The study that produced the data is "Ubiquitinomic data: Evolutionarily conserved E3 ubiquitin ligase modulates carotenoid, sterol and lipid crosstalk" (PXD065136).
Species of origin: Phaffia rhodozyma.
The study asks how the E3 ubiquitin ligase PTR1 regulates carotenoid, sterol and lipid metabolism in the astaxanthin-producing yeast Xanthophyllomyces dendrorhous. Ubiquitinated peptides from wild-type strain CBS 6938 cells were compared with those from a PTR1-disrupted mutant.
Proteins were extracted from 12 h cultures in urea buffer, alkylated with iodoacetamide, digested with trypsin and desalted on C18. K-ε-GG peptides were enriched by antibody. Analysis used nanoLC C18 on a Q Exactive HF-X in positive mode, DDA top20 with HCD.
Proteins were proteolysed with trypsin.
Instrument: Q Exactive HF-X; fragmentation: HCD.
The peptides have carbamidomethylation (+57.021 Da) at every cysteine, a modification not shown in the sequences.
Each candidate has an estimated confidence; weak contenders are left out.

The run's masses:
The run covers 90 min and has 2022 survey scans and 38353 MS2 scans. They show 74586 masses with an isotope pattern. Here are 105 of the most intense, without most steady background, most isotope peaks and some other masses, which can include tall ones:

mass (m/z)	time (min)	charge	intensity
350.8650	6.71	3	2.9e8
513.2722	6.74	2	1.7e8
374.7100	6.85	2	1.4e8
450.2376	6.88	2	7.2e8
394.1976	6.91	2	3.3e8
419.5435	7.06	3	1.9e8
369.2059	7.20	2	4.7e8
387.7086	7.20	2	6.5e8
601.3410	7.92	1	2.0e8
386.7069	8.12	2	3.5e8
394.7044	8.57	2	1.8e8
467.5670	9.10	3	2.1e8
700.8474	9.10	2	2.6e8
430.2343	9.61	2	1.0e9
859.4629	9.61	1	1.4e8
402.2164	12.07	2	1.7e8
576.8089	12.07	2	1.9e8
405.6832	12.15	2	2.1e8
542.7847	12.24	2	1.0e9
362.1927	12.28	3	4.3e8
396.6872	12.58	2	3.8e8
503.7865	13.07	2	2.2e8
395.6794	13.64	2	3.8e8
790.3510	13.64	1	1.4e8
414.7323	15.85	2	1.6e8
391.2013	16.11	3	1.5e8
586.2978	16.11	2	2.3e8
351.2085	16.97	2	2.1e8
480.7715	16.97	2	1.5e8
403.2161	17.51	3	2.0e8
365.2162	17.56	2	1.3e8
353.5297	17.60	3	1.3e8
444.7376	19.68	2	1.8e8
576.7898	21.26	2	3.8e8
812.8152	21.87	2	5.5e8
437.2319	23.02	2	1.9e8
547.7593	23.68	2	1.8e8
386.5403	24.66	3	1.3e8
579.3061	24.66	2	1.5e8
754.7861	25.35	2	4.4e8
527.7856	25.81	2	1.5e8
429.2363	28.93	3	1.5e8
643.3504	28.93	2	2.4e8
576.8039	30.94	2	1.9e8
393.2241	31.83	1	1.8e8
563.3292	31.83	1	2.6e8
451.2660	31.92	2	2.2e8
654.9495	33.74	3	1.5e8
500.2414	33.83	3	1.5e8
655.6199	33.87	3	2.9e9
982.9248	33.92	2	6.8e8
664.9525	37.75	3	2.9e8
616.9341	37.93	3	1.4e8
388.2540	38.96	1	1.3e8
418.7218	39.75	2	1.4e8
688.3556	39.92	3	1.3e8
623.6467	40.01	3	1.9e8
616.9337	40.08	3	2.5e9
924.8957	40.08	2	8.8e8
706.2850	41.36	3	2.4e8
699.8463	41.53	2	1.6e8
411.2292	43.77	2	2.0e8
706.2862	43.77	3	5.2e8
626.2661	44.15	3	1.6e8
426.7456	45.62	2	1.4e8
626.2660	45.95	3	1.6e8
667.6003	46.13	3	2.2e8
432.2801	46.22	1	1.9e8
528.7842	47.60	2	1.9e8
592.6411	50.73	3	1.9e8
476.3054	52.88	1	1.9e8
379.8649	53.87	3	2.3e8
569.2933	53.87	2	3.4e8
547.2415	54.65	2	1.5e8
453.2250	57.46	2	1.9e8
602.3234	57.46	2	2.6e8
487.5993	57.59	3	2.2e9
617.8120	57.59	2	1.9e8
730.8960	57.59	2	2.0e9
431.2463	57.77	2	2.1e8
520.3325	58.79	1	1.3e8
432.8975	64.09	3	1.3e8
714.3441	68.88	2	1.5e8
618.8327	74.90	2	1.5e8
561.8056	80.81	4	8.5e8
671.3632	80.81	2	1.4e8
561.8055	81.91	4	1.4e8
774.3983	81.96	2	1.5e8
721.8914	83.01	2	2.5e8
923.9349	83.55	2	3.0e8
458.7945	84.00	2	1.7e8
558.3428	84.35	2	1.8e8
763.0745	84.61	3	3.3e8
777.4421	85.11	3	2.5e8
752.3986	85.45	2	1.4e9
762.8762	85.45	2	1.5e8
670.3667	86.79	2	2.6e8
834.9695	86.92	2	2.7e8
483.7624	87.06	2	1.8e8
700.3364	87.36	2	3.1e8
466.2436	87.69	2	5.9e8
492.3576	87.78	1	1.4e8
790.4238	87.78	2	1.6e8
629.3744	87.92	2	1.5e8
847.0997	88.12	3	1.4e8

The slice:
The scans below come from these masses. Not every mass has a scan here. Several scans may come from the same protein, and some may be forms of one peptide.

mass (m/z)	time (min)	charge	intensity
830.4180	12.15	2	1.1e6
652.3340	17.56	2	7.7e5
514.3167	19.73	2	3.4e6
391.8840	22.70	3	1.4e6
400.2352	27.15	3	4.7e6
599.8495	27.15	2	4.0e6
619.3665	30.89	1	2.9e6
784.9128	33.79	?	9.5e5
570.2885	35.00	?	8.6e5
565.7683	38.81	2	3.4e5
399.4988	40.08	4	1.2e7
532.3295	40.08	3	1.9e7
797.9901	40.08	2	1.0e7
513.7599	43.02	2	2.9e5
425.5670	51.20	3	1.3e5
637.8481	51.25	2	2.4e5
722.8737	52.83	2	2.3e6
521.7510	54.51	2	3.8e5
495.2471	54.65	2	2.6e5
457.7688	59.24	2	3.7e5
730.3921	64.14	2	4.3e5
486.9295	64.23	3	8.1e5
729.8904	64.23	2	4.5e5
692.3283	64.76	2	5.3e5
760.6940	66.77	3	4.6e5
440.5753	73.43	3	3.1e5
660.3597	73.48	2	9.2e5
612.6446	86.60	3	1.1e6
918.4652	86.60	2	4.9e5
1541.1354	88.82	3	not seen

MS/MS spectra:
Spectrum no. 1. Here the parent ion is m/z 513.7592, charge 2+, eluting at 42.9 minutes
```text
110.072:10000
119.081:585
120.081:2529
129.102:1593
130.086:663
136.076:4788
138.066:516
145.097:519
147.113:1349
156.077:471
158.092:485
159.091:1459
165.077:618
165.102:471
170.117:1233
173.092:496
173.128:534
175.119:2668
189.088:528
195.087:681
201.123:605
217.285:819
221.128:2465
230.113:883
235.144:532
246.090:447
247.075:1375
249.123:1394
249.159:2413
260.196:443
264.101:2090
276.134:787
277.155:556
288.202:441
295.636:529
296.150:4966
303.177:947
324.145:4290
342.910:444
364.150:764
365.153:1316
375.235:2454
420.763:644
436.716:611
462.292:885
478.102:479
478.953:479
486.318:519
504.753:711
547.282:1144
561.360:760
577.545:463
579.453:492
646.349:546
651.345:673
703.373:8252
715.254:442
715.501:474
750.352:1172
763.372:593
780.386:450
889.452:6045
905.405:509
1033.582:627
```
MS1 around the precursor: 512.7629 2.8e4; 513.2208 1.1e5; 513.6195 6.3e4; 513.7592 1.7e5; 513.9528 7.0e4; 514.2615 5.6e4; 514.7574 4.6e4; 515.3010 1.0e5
Hits: {"HWGVGDSLR": "secure, 99%"}
Interpreted peaks: 110.07 is imm. H, 703.37 is y7, 889.45 is y8, 296.15 is a2, 324.15 is b2, 175.12 is y1, 375.24 is y3, 159.09 is imm. W, 547.28 is y5, 504.75 is parent-H2O++, 436.72 is y8-NH3++, 201.12 is int SL, 646.35 is y6, 173.13 is int SL-CO, 158.09 is y1-NH3, 288.20 is y2

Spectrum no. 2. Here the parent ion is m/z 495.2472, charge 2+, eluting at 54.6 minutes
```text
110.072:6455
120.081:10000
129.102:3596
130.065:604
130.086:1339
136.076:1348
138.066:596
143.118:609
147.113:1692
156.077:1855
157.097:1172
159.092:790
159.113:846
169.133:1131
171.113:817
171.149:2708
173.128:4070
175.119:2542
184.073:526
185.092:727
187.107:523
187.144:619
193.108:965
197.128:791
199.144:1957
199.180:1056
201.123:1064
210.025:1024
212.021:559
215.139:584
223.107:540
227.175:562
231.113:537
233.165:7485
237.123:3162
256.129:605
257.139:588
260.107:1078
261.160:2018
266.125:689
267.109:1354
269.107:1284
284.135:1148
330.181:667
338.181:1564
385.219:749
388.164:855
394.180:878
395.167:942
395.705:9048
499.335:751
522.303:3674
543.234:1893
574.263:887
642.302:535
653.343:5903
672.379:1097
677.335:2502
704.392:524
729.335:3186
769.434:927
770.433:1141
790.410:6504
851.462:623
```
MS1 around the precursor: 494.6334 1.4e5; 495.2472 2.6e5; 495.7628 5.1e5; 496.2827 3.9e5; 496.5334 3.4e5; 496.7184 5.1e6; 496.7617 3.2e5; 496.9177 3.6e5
Hits: {"FLSVMQQH": "probable, 90%"}
Interpreted peaks: 120.08 is imm. F, 233.17 is a2, 110.07 is imm. H, 729.34 is y6, 261.16 is b2, 543.23 is y4, 156.08 is y1, 267.11 is y2-NH3, 284.14 is y2, 395.17 is y3-NH3, 394.18 is y3-H2O, 388.16 is int MQQ, 266.13 is y2-H2O, 330.18 is b3-H2O, 138.07 is y1-H2O, 642.30 is y5

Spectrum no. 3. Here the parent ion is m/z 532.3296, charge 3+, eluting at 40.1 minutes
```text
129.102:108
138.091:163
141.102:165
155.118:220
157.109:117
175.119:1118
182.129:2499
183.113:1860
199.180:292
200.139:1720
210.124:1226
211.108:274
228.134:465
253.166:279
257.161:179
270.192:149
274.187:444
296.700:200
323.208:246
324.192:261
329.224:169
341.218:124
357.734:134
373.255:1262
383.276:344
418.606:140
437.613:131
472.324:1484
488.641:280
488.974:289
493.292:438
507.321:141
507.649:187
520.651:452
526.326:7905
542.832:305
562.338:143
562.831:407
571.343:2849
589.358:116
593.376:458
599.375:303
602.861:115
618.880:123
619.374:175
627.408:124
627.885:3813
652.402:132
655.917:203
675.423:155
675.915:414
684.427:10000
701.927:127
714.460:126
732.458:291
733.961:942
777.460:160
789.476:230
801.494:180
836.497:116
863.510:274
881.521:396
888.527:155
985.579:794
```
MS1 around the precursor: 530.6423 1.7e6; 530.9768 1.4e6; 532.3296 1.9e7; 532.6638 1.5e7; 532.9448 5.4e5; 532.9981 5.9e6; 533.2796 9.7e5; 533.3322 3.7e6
Hits: {"QVLIRPSSK[GG]VVVR": "secure, 99%"}
Interpreted peaks: 684.43 is y11++, 526.33 is parent-H2O+++, 627.89 is y10++, 571.34 is y9++, 200.14 is a2, 472.32 is y4, 373.26 is y3, 210.12 is b2-H2O, 175.12 is y1, 733.96 is y12++, 985.58 is y8, 228.13 is b2, 593.38 is b5-NH3, 274.19 is y2, 493.29 is y8++, 675.92 is y11-NH3++, 562.83 is y9-NH3++, 881.52 is b8, 383.28 is int LIR, 863.51 is b8-H2O, 211.11 is b2-NH3, 324.19 is b3-NH3, 323.21 is b3-H2O, 296.70 is b5-H2O++, 801.49 is y6, 257.16 is y2-NH3, 619.37 is y10-NH3++, 777.46 is b7-NH3, 888.53 is y7, 675.42 is y11-H2O++, 270.19 is int IR, 562.34 is b9++, 357.73 is y5++, 652.40 is b11-H2O++, 701.93 is b12-H2O++, 714.46 is y5, 341.22 is b3, 618.88 is y10-H2O++, 157.11 is y1-H2O, 602.86 is b10-H2O++

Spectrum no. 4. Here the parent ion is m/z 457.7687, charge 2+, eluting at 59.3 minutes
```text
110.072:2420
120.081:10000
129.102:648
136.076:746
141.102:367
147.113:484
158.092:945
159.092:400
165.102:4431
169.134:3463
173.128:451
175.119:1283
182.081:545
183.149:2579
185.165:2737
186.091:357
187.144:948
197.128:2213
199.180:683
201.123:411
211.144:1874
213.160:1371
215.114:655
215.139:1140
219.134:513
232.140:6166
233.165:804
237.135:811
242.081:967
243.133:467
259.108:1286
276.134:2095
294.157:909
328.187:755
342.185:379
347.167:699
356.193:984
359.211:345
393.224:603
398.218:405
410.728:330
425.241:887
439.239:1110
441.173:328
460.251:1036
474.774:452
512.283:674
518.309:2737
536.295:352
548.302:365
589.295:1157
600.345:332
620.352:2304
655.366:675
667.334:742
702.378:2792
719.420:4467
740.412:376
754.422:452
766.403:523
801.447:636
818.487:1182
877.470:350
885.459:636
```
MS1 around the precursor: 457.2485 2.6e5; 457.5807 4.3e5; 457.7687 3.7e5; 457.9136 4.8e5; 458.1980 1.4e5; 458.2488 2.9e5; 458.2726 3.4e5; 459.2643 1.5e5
Hits: {"IVIELN[Deamidated]GR": "secure, 99%"}
Interpreted peaks: 232.14 is y2, 702.38 is y6, 185.17 is a2, 213.16 is b2, 175.12 is y1, 589.30 is y5, 460.25 is y4, 158.09 is y1-NH3, 347.17 is y3, 215.11 is y2-NH3, 801.45 is y7, 740.41 is b7

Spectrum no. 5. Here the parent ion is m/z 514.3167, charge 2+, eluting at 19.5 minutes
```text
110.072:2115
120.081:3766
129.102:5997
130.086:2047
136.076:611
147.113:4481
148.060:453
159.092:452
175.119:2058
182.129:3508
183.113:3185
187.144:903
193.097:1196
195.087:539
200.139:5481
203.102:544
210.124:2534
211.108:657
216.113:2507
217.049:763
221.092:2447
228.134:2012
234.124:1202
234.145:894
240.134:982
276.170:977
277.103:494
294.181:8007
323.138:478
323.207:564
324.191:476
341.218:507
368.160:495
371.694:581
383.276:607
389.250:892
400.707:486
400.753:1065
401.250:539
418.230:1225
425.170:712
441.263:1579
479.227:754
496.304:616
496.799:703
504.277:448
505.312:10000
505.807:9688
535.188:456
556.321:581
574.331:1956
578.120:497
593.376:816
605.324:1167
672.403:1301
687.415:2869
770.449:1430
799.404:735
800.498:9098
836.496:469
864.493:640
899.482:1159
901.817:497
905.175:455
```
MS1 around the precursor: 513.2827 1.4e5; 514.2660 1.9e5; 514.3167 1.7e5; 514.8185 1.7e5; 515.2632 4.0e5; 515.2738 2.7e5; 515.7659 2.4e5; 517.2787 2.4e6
Compared with scan 3, the neutral mass is about 567.35 Da lighter. The peaks in common include scan 3's b2 and b3. Shifted by that mass, divided by the ion's charge: that scan's y5 to 147.11 (y1 here), y6 to 234.15 (y2 here), y8 to 418.23 (y4 here), y11++ to 400.75 (y7++ here).
Hits: {"QVLIRPSSK": "secure, 99%"}
Interpreted peaks: 505.31 is parent-H2O++, 505.81 is parent-NH3++, 800.50 is y7, 129.10 is y1-H2O, 200.14 is a2, 147.11 is y1, 687.42 is y6, 210.12 is b2-H2O, 130.09 is y1-NH3, 228.13 is b2, 574.33 is y5, 441.26 is b8++, 418.23 is y4, 400.75 is y7++, 234.15 is y2, 593.38 is b5-NH3, 211.11 is b2-NH3, 864.49 is b8-NH3, 383.28 is int LIR, 556.32 is y5-H2O, 323.21 is b3-H2O, 341.22 is b3, 324.19 is b3-NH3

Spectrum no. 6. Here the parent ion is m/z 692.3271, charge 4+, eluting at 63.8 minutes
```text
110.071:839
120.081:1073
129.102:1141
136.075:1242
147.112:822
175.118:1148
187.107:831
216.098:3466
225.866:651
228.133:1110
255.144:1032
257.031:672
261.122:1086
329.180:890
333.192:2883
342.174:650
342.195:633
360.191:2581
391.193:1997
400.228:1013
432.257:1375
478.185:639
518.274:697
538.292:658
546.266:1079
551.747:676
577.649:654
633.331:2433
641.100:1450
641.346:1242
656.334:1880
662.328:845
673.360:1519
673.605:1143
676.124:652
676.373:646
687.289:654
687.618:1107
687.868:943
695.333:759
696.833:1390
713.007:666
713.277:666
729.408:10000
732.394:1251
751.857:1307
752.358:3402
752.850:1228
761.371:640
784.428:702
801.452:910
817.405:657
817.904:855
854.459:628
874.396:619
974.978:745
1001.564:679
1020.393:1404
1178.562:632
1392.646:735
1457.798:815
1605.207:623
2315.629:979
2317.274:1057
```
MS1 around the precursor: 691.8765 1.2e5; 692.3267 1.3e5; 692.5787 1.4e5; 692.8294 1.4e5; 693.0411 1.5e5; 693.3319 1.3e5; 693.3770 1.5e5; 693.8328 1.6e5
Hits: {"LNSDEQMSDLIQSDDTK[GG]VK[GG]SER": "probable, 85%"}
Interpreted peaks: 752.36 is y11-NH3++, 633.33 is y4, 391.19 is y3, 1020.39 is b9, 696.83 is y10++, 751.86 is y11-H2O++, 732.39 is y5, 175.12 is y1, 228.13 is b2, 329.18 is int IQS, 817.90 is y12++ 13C, 974.98 is y15++, 1392.65 is y10, 538.29 is y7++, 817.41 is y12++, 687.29 is b6

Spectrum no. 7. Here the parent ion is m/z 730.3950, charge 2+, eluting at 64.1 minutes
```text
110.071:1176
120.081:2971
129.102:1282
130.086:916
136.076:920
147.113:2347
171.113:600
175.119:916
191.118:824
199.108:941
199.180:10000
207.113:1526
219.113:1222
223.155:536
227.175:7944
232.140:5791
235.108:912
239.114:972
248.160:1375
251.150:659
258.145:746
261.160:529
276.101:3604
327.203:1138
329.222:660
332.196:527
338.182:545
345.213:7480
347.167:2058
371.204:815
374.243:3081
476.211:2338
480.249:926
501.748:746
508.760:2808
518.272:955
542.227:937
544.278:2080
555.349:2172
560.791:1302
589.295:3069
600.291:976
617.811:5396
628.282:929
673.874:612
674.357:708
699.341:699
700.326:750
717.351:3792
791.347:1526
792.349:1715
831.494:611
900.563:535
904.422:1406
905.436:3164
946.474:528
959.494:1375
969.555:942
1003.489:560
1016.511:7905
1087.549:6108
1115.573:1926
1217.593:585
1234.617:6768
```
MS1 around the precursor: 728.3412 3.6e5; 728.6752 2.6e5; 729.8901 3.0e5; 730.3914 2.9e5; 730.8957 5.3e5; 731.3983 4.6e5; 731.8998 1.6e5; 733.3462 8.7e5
Hits: {"SFQQHYIPLPTK as its M+1 isotope": "secure, 99%"}
Interpreted peaks: 345.21 is y3, 120.08 is imm. F, 147.11 is y1, 555.35 is y5, 792.35 is b6 13C, 207.11 is a2, 791.35 is b6, 248.16 is y2, 129.10 is y1-H2O, 110.07 is imm. H, 327.20 is y3-H2O, 600.29 is a5, 628.28 is b5, 136.08 is imm. Y, 130.09 is y1-NH3, 235.11 is b2, 831.49 is y7

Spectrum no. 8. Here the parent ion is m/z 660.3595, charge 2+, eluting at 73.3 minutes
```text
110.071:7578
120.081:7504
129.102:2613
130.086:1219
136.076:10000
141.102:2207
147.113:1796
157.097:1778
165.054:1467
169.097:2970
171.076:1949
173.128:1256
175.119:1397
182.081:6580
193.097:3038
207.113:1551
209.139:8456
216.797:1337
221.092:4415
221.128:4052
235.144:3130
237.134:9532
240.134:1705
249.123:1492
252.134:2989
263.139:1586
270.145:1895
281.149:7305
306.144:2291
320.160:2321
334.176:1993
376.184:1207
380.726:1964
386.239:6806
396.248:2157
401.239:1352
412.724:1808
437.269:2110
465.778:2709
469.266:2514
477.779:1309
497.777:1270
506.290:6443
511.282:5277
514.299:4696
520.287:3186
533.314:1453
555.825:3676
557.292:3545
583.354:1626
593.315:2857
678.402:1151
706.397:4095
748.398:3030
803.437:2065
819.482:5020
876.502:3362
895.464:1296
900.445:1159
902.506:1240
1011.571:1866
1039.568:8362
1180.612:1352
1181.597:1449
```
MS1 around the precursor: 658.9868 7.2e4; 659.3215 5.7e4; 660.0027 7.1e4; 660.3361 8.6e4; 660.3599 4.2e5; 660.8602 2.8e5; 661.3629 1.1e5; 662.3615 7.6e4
Hits: {"HVGGK[GG]LLGYVY": "secure, 99%"}
Interpreted peaks: 136.08 is imm. Y, 237.13 is b2, 209.14 is a2, 1039.57 is b9, 110.07 is imm. H, 281.15 is y2, 182.08 is y1, 511.28 is b9-H2O++, 819.48 is b7, 221.09 is int GY, 706.40 is b6, 876.50 is b8, 520.29 is b9++, 193.10 is int GY-CO, 593.32 is b5, 129.10 is int VG-CO, 320.16 is int GYV, 334.18 is int LGY, 1011.57 is a9, 157.10 is int VG, 263.14 is y2-H2O, 401.24 is b7-H2O++, 678.40 is a6

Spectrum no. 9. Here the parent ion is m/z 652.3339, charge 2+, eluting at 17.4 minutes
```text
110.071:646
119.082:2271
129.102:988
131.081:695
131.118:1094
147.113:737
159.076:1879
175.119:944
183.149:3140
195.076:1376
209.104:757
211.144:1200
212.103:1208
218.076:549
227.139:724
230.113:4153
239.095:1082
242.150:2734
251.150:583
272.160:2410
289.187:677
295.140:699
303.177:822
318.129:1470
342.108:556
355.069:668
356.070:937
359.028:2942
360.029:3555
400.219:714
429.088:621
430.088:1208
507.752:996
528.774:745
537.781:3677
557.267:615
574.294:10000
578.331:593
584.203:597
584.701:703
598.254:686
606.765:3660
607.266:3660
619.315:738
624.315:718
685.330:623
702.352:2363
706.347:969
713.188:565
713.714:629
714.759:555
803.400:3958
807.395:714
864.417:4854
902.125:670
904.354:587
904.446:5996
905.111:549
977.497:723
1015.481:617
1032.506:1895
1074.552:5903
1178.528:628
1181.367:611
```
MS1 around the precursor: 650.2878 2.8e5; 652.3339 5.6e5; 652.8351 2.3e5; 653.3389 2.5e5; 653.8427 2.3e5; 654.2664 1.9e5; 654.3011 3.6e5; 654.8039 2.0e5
Hits: {"SALQTTQPSSQR": "secure, 99%"}
Interpreted peaks: 574.29 is y5, 904.45 is y8, 803.40 is y7, 272.16 is b3, 702.35 is y6, 1032.51 is y9, 159.08 is b2, 507.75 is y9-H2O++, 175.12 is y1, 303.18 is y2, 400.22 is b4, 131.08 is a2, 685.33 is y6-NH3, 1015.48 is y9-NH3, 557.27 is y5-NH3

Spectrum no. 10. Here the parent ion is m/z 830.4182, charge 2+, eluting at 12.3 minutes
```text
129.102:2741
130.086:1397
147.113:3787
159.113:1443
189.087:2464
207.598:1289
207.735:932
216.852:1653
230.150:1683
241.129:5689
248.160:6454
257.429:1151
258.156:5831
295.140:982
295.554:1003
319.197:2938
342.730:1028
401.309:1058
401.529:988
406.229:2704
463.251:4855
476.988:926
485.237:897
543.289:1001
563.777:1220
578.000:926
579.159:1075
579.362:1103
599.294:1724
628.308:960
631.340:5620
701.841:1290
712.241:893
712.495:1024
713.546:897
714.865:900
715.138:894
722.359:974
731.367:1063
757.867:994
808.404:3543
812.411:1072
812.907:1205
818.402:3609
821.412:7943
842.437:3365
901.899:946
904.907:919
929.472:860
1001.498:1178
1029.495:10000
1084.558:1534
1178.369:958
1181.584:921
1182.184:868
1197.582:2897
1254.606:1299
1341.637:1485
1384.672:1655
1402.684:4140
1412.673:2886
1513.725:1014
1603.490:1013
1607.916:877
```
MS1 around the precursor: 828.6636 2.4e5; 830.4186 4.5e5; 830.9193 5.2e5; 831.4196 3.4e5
Hits: {"TRPTSTSSPNPAGSATK": "secure, 99%"}
Interpreted peaks: 1029.50 is b10, 821.41 is parent-H2O++, 248.16 is y2, 258.16 is b2, 241.13 is b2-NH3, 631.34 is y7, 463.25 is y5, 1402.68 is y15, 147.11 is y1, 818.40 is b8, 842.44 is y9, 319.20 is y3, 1197.58 is b12, 1412.67 is b15, 129.10 is y1-H2O, 406.23 is y4, 189.09 is int TS, 599.29 is b12++, 230.15 is y2-H2O, 1384.67 is y15-H2O, 1341.64 is b14, 130.09 is y1-NH3, 1254.61 is b13, 701.84 is y15++, 563.78 is b11++, 1001.50 is a10, 731.37 is b7, 1513.73 is b16, 543.29 is b5, 485.24 is int PAGSAT, 929.47 is y10

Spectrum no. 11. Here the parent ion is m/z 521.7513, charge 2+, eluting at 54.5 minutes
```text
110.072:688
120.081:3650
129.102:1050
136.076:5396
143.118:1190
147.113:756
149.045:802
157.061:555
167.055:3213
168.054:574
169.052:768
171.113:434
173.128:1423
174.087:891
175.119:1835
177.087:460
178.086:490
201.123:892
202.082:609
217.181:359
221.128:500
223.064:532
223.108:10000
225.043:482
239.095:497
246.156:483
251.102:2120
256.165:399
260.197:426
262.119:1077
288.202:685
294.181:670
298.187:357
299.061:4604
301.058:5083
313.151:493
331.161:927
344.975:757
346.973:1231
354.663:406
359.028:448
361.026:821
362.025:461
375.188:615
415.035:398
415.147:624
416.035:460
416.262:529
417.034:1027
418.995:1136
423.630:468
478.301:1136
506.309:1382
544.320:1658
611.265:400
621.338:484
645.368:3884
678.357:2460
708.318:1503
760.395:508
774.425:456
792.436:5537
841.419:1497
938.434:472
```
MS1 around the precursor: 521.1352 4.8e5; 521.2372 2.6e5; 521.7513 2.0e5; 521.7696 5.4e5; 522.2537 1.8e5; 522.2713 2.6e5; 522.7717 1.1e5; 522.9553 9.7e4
Hits: {"NSYGDAFIR": "secure, 99%"}
Interpreted peaks: 136.08 is imm. Y, 120.08 is imm. F, 678.36 is y6, 175.12 is y1, 841.42 is y7, 506.31 is y4, 174.09 is a2, 288.20 is y2, 202.08 is b2, 621.34 is y5
Probable co-eluting peptide: SYFTQQLR, charge 2, m/z 521.77; its peaks: 251.10 is b2, 416.26 is y3, 544.32 is y4, 645.37 is y5, 792.44 is y6

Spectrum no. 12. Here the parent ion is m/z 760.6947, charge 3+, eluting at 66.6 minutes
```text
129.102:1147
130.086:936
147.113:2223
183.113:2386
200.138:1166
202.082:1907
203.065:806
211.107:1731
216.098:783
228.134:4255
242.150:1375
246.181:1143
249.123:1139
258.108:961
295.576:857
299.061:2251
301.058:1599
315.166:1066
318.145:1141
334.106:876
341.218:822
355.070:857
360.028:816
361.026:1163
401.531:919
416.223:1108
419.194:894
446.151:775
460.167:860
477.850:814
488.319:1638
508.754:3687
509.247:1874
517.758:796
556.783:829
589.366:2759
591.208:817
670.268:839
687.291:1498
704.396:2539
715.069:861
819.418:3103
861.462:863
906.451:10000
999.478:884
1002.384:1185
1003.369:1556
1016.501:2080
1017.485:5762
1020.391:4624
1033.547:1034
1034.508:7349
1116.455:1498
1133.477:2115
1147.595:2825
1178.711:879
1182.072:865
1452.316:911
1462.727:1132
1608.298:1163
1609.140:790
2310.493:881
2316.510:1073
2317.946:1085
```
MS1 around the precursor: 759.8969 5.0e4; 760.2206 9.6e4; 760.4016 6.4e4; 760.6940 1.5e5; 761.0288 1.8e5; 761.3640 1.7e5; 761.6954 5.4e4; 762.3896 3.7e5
Relative to scan 6, the neutral mass is about 486.22 Da lighter. Recurring here: scan 6's b2, b6 and b9. Shifted by that mass: that scan's y4 to 147.11 (y1 here), y5 to 246.18 (y2 here).
Hits: {"LNSDEQMSDLIQSDDTK[GG]VK": "secure, 99%"}
Interpreted peaks: 906.45 is y7, 1034.51 is y8, 1017.49 is y8-NH3, 1020.39 is b9, 228.13 is b2, 508.75 is y8-H2O++, 819.42 is y6, 1147.60 is y9, 589.37 is y4, 704.40 is y5, 147.11 is y1, 1133.48 is b10, 1016.50 is y8-H2O, 202.08 is int NS, 509.25 is y8-NH3++, 211.11 is b2-NH3, 488.32 is y3, 1003.37 is b9-NH3, 687.29 is b6, 1116.46 is b10-NH3, 242.15 is int IQ, 1002.38 is b9-H2O, 200.14 is a2, 129.10 is y1-H2O, 246.18 is y2, 1462.73 is y12, 315.17 is b3, 258.11 is int EQ, 130.09 is y1-NH3, 334.11 is int MSD, 460.17 is int SDEQ, 670.27 is b6-NH3, 203.07 is int SD, 517.76 is y8++, 216.10 is int QS, 446.15 is int NSDE

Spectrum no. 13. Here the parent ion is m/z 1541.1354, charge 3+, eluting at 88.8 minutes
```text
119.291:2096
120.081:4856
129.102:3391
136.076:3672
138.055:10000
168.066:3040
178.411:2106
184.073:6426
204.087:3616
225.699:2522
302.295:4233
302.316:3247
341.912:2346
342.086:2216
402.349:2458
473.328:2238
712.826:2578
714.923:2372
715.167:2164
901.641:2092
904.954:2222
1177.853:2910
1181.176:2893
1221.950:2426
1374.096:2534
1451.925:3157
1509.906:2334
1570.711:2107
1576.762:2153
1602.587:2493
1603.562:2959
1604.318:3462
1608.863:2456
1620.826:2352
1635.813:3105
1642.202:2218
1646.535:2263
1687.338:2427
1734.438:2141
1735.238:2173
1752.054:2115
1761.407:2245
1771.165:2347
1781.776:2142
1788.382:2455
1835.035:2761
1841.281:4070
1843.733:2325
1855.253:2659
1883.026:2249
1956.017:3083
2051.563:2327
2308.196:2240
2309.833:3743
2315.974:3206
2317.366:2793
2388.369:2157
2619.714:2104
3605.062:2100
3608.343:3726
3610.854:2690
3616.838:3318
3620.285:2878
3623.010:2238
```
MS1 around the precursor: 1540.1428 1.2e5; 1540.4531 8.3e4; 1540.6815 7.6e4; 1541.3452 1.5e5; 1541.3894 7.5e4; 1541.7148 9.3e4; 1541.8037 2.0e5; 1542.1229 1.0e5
Hits: unassigned

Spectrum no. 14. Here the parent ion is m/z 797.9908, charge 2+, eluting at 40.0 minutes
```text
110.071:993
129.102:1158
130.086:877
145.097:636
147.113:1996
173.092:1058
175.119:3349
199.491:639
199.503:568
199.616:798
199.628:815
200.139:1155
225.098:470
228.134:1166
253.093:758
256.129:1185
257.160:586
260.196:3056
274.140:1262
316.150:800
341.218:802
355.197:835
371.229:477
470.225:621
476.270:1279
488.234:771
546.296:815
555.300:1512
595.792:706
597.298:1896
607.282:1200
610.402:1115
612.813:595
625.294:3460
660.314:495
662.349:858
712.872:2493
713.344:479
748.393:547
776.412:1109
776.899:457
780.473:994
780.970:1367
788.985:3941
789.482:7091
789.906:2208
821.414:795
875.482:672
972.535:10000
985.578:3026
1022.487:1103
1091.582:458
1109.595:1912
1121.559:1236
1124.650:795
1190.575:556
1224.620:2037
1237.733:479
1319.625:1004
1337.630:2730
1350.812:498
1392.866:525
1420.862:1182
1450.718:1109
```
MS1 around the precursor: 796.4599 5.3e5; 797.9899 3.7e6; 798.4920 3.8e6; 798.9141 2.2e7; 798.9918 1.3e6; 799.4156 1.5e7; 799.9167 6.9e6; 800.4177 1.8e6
The same neutral mass as scan 3, in a different charge state and at about the same time. The peaks in common include scan 3's b2, b3, y1 and y8.
Hits: {"QVLIRPSSK[GG]VVVR": "probable, 90%"}
Interpreted peaks: 789.48 is parent-NH3++, 788.99 is parent-H2O++, 175.12 is y1, 985.58 is y8, 1420.86 is b12, 228.13 is b2, 200.14 is a2, 610.40 is b5, 341.22 is b3, 1124.65 is y9-NH3, 257.16 is y2-NH3, 1392.87 is a12, 1350.81 is y11-NH3, 1237.73 is y10-NH3

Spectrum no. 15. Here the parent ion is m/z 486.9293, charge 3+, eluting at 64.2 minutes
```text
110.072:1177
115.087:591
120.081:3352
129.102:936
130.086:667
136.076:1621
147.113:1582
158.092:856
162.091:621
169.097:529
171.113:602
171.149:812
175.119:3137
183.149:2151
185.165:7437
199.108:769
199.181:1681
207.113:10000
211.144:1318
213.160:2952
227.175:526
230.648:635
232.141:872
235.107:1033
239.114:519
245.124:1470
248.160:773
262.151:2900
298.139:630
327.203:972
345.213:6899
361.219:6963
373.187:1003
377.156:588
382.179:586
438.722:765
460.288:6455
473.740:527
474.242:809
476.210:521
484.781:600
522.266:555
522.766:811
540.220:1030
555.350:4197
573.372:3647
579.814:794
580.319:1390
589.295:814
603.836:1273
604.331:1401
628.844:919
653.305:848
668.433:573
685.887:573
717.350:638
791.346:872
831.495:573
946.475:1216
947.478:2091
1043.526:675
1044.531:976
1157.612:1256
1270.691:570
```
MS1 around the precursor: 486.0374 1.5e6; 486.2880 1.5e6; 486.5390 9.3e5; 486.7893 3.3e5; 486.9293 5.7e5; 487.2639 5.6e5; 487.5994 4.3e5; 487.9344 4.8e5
Hits: {"SFQQHYIPLPTK": "secure, 99%"}
Interpreted peaks: 207.11 is a2, 345.21 is y3, 555.35 is y5, 120.08 is imm. F, 136.08 is imm. Y, 147.11 is y1, 604.33 is y10-NH3++, 603.84 is y10-H2O++, 110.07 is imm. H, 235.11 is b2, 327.20 is y3-H2O, 129.10 is y1-H2O, 791.35 is b6, 248.16 is y2, 130.09 is y1-NH3, 484.78 is y8++, 668.43 is y6, 831.50 is y7

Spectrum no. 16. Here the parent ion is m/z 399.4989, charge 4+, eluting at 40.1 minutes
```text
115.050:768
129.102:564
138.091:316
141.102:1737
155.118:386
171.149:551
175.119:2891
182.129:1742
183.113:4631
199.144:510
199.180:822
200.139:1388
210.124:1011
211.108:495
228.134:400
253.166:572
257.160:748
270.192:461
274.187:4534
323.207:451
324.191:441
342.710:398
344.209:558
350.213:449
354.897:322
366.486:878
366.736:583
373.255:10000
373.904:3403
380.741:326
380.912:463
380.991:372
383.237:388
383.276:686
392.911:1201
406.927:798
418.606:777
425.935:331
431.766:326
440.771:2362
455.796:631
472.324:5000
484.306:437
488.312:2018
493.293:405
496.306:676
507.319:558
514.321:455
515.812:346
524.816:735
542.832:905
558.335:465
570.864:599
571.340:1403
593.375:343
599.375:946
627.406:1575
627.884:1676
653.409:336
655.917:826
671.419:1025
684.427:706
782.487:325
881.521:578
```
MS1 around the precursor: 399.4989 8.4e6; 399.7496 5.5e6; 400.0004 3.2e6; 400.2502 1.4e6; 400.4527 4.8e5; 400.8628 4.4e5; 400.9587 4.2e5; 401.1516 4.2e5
Same neutral mass as scan 3, in a different charge state and at about the same time. The peaks in common include that scan's y1, y2, y3, y4, y8++, y9++, y10++ and y11++.
Hits: {"QVLIRPSSK[GG]VVVR": "secure, 99%"}
Interpreted peaks: 373.26 is y3, 472.32 is y4, 274.19 is y2, 175.12 is y1, 627.88 is y10++, 571.34 is y9++, 200.14 is a2, 210.12 is b2-H2O, 257.16 is y2-NH3, 684.43 is y11++, 383.28 is int LIR, 881.52 is b8, 171.15 is int VV-CO, 199.14 is int VV, 211.11 is b2-NH3, 270.19 is int IR, 323.21 is b3-H2O, 324.19 is b3-NH3, 493.29 is y8++, 228.13 is b2, 593.38 is b5-NH3

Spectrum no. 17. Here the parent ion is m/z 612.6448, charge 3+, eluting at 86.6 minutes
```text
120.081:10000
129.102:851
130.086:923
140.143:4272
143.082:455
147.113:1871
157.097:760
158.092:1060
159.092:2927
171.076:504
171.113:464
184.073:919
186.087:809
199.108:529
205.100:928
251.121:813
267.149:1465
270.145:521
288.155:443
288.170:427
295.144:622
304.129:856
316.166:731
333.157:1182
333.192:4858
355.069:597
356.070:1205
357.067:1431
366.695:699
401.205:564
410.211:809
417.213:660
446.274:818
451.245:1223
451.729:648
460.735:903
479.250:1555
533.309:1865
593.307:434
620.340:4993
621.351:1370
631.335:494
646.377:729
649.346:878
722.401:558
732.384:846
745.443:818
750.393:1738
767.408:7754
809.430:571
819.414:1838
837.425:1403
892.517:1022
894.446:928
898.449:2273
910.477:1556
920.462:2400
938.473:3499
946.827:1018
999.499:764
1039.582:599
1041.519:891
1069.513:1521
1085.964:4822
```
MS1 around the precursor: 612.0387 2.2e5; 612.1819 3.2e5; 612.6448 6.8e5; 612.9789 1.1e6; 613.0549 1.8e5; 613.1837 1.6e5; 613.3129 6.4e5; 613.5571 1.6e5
Hits: {"FFRPTTSTMFSSLWK": "secure, 99%"}
Interpreted peaks: 120.08 is imm. F, 767.41 is y6, 620.34 is y5, 333.19 is y2, 938.47 is b8, 159.09 is imm. W, 920.46 is b8-H2O, 898.45 is y7, 147.11 is y1, 533.31 is y4, 819.41 is b7-H2O, 750.39 is b6, 910.48 is a8, 1069.51 is b9, 267.15 is a2, 837.43 is b7, 621.35 is a5, 451.25 is b3, 130.09 is y1-NH3, 460.74 is b8-H2O++, 1041.52 is a9, 649.35 is b5, 129.10 is y1-H2O, 732.38 is b6-H2O, 446.27 is y3, 410.21 is b7-H2O++, 999.50 is y8, 316.17 is y2-NH3, 366.70 is b6-H2O++, 295.14 is b2, 809.43 is a7, 722.40 is a6, 199.11 is int PT, 270.15 is int SSL-H2O, 631.34 is b5-H2O, 171.11 is int PT-CO, 288.16 is int SSL

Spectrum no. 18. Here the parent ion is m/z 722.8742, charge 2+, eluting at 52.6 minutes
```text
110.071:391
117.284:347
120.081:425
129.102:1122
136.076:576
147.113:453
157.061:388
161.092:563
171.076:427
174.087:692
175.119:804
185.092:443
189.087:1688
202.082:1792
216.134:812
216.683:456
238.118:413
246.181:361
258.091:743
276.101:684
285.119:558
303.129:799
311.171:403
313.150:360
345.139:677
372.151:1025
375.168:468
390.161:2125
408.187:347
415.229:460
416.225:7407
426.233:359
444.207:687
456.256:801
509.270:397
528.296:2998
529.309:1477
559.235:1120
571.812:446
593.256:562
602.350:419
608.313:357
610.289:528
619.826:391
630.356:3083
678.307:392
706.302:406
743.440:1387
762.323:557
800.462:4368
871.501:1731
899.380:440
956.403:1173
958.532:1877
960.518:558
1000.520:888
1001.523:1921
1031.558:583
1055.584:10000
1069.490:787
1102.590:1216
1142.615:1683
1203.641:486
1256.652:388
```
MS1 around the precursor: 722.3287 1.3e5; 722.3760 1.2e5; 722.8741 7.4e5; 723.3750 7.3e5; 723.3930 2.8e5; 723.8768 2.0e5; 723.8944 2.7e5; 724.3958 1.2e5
Hits: {"TSNSPSAGLTLPSGR": "secure, 99%"}
Interpreted peaks: 1055.58 is y11, 416.23 is y4, 800.46 is y8, 630.36 is y6, 528.30 is y11++, 390.16 is b4, 958.53 is y10, 202.08 is int SN, 871.50 is y9, 189.09 is b2, 1142.62 is y12, 529.31 is y5, 743.44 is y7, 372.15 is b4-H2O, 175.12 is y1, 303.13 is b3, 174.09 is int SN-CO, 161.09 is a2, 285.12 is b3-H2O, 571.81 is y12++, 185.09 is int SP, 171.08 is b2-H2O, 619.83 is y13-H2O++, 1256.65 is y13, 313.15 is int PSAG, 426.23 is int PSAGL

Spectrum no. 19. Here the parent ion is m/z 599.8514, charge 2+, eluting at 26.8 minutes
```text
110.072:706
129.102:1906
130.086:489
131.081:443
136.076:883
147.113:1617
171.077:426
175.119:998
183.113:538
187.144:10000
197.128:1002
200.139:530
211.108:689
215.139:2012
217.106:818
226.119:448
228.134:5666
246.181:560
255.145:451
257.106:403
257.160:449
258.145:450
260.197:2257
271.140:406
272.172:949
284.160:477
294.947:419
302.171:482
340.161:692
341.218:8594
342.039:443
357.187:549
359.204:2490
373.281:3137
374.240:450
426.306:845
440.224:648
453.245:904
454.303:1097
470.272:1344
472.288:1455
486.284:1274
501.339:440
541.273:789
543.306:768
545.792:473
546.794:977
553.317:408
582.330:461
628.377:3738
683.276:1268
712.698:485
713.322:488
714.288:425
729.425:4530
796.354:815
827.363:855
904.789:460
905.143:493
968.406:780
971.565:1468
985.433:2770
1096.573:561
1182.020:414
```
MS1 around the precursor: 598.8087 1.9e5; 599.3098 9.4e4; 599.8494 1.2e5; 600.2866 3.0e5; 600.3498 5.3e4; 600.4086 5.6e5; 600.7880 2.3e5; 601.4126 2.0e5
Hits: {"LNK[GG]TGVISPR": "secure, 99%"}
Interpreted peaks: 228.13 is b2, 729.43 is y7, 628.38 is y6, 359.20 is y3, 971.57 is y8, 472.29 is y4, 470.27 is b3, 486.28 is y8++, 175.12 is y1, 272.17 is y2, 453.25 is b3-NH3, 543.31 is y9++, 211.11 is b2-NH3, 200.14 is a2, 255.15 is y2-NH3, 258.15 is int TGV

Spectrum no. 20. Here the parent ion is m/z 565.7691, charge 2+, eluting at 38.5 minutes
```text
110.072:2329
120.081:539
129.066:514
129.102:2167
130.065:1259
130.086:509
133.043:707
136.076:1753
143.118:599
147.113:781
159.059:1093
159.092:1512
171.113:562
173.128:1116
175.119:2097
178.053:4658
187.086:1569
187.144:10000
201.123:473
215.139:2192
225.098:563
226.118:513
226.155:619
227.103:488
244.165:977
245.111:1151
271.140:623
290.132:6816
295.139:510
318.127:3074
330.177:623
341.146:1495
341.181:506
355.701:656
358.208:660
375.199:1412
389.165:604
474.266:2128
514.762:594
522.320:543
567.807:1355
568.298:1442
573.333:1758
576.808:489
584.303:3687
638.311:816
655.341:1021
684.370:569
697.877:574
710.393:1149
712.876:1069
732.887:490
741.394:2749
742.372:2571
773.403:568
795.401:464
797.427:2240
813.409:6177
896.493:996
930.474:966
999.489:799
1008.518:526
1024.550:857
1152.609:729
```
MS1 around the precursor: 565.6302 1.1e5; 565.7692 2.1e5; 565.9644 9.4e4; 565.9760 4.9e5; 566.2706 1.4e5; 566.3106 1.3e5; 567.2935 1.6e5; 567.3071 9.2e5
Hits: {"MWASAPENPK": "secure, 99%"}
Interpreted peaks: 290.13 is a2, 813.41 is y8, 584.30 is y5, 318.13 is b2, 742.37 is y7, 129.10 is y1-H2O, 159.09 is imm. W, 341.15 is int PEN, 655.34 is y6, 244.17 is y2, 638.31 is y6-NH3, 999.49 is y9, 147.11 is y1, 358.21 is y3, 226.16 is y2-H2O, 389.17 is b3, 130.09 is y1-NH3, 341.18 is y3-NH3, 795.40 is y8-H2O

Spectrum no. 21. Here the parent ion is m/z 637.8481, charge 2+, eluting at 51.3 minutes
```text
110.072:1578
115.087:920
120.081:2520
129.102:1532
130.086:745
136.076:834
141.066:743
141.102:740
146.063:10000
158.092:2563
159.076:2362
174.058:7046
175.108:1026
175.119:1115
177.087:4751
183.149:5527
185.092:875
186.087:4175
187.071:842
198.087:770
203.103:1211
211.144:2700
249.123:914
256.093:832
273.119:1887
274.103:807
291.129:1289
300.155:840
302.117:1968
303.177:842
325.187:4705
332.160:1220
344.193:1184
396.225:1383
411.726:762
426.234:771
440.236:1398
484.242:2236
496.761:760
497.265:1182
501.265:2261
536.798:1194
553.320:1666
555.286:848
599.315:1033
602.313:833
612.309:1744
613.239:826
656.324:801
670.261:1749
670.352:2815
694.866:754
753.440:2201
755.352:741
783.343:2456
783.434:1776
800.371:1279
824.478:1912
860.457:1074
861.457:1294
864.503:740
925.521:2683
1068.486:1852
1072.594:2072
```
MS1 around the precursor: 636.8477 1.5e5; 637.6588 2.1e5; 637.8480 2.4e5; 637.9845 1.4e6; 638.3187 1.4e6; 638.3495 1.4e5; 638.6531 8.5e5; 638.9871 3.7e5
Hits: {"TTFTATVLHGAR": "secure, 99%"}
Interpreted peaks: 925.52 is y9, 158.09 is y1-NH3, 120.08 is imm. F, 753.44 is y7, 1072.59 is y10, 824.48 is y8, 553.32 is y5, 110.07 is imm. H, 440.24 is y4, 332.16 is b3-H2O, 203.10 is b2, 536.80 is y10++, 175.12 is y1, 175.11 is a2, 185.09 is b2-H2O, 303.18 is y3

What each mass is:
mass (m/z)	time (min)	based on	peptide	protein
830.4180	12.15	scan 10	TRPTSTSSPNPAGSATK	Nuclear AAA ATPase (VCP subfamily) (A0A0F7SQN9)
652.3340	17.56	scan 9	SALQTTQPSSQR	Nuclear AAA ATPase (VCP subfamily) (A0A0F7SQN9)
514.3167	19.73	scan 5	QVLIRPSSK	rps22
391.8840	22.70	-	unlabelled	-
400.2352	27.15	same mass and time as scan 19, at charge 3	LNK[GG]TGVISPR	rps22
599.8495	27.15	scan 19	LNK[GG]TGVISPR	rps22
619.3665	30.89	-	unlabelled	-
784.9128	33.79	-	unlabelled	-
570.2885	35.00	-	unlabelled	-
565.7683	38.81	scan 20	MWASAPENPK	YABBY protein (A0A0F7SMR8)
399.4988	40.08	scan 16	QVLIRPSSK[GG]VVVR	rps22
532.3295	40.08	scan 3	QVLIRPSSK[GG]VVVR	rps22
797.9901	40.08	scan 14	QVLIRPSSK[GG]VVVR	rps22
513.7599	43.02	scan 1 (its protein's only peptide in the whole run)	HWGVGDSLR	Uncharacterized protein (A0A0F7SL24) (rests on one peptide)
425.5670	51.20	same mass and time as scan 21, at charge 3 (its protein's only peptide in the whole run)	TTFTATVLHGAR	Sorbitol dehydrogenase (A0A0F7SRA0) (rests on one peptide)
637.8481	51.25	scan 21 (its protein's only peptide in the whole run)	TTFTATVLHGAR	Sorbitol dehydrogenase (A0A0F7SRA0) (rests on one peptide)
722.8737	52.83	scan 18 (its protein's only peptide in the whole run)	TSNSPSAGLTLPSGR	Mg2 transporter protein, CorA-like/Zinc transport protein ZntB (A0A0F7SSA3) (rests on one peptide)
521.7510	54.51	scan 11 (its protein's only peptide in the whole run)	NSYGDAFIR	U6 snRNA-associated Sm-like protein LSm6 (A0A0F7SNA3) (rests on one peptide)
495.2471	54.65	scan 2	FLSVMQQH	rps22
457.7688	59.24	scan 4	IVIELN[Deamidated]GR	rps22
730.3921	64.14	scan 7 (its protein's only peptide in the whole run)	SFQQHYIPLPTK as its M+1 isotope	Uncharacterized protein (A0A0F7SKD7) (rests on one peptide)
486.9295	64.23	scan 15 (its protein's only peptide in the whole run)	SFQQHYIPLPTK	Uncharacterized protein (A0A0F7SKD7) (rests on one peptide)
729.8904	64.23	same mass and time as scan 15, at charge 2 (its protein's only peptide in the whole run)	SFQQHYIPLPTK	Uncharacterized protein (A0A0F7SKD7) (rests on one peptide)
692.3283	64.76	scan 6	LNSDEQMSDLIQSDDTK[GG]VK[GG]SER	Uncharacterized protein (A0A0F7SKL4)
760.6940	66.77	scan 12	LNSDEQMSDLIQSDDTK[GG]VK	Uncharacterized protein (A0A0F7SKL4)
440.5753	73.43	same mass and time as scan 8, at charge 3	HVGGK[GG]LLGYVY	rps22
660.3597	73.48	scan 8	HVGGK[GG]LLGYVY	rps22
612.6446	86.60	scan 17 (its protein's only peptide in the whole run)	FFRPTTSTMFSSLWK	Abc1-domain-containing protein (A0A0F7SGB9) (rests on one peptide)
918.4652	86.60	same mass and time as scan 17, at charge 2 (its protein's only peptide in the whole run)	FFRPTTSTMFSSLWK	Abc1-domain-containing protein (A0A0F7SGB9) (rests on one peptide)
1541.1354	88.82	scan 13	unlabelled	-

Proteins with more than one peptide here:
- Scans 2, 3, 4, 5, 8, 14, 16 and 19: 6 peptides of 40s ribosomal protein s22 (rps22, Q9UUP9, Phaffia rhodozyma). These scans cover residues 24-44, 61-78 and 120-130 of its 130 residues.
- Scans 6 and 12: 2 peptides of Uncharacterized protein (A0A0F7SKL4, Phaffia rhodozyma). These scans cover residues 80-101 of its 503 residues.
- Scans 9 and 10: 2 peptides of Nuclear AAA ATPase (VCP subfamily) (A0A0F7SQN9, Phaffia rhodozyma). These scans cover residues 73-89 and 472-483 of its 839 residues.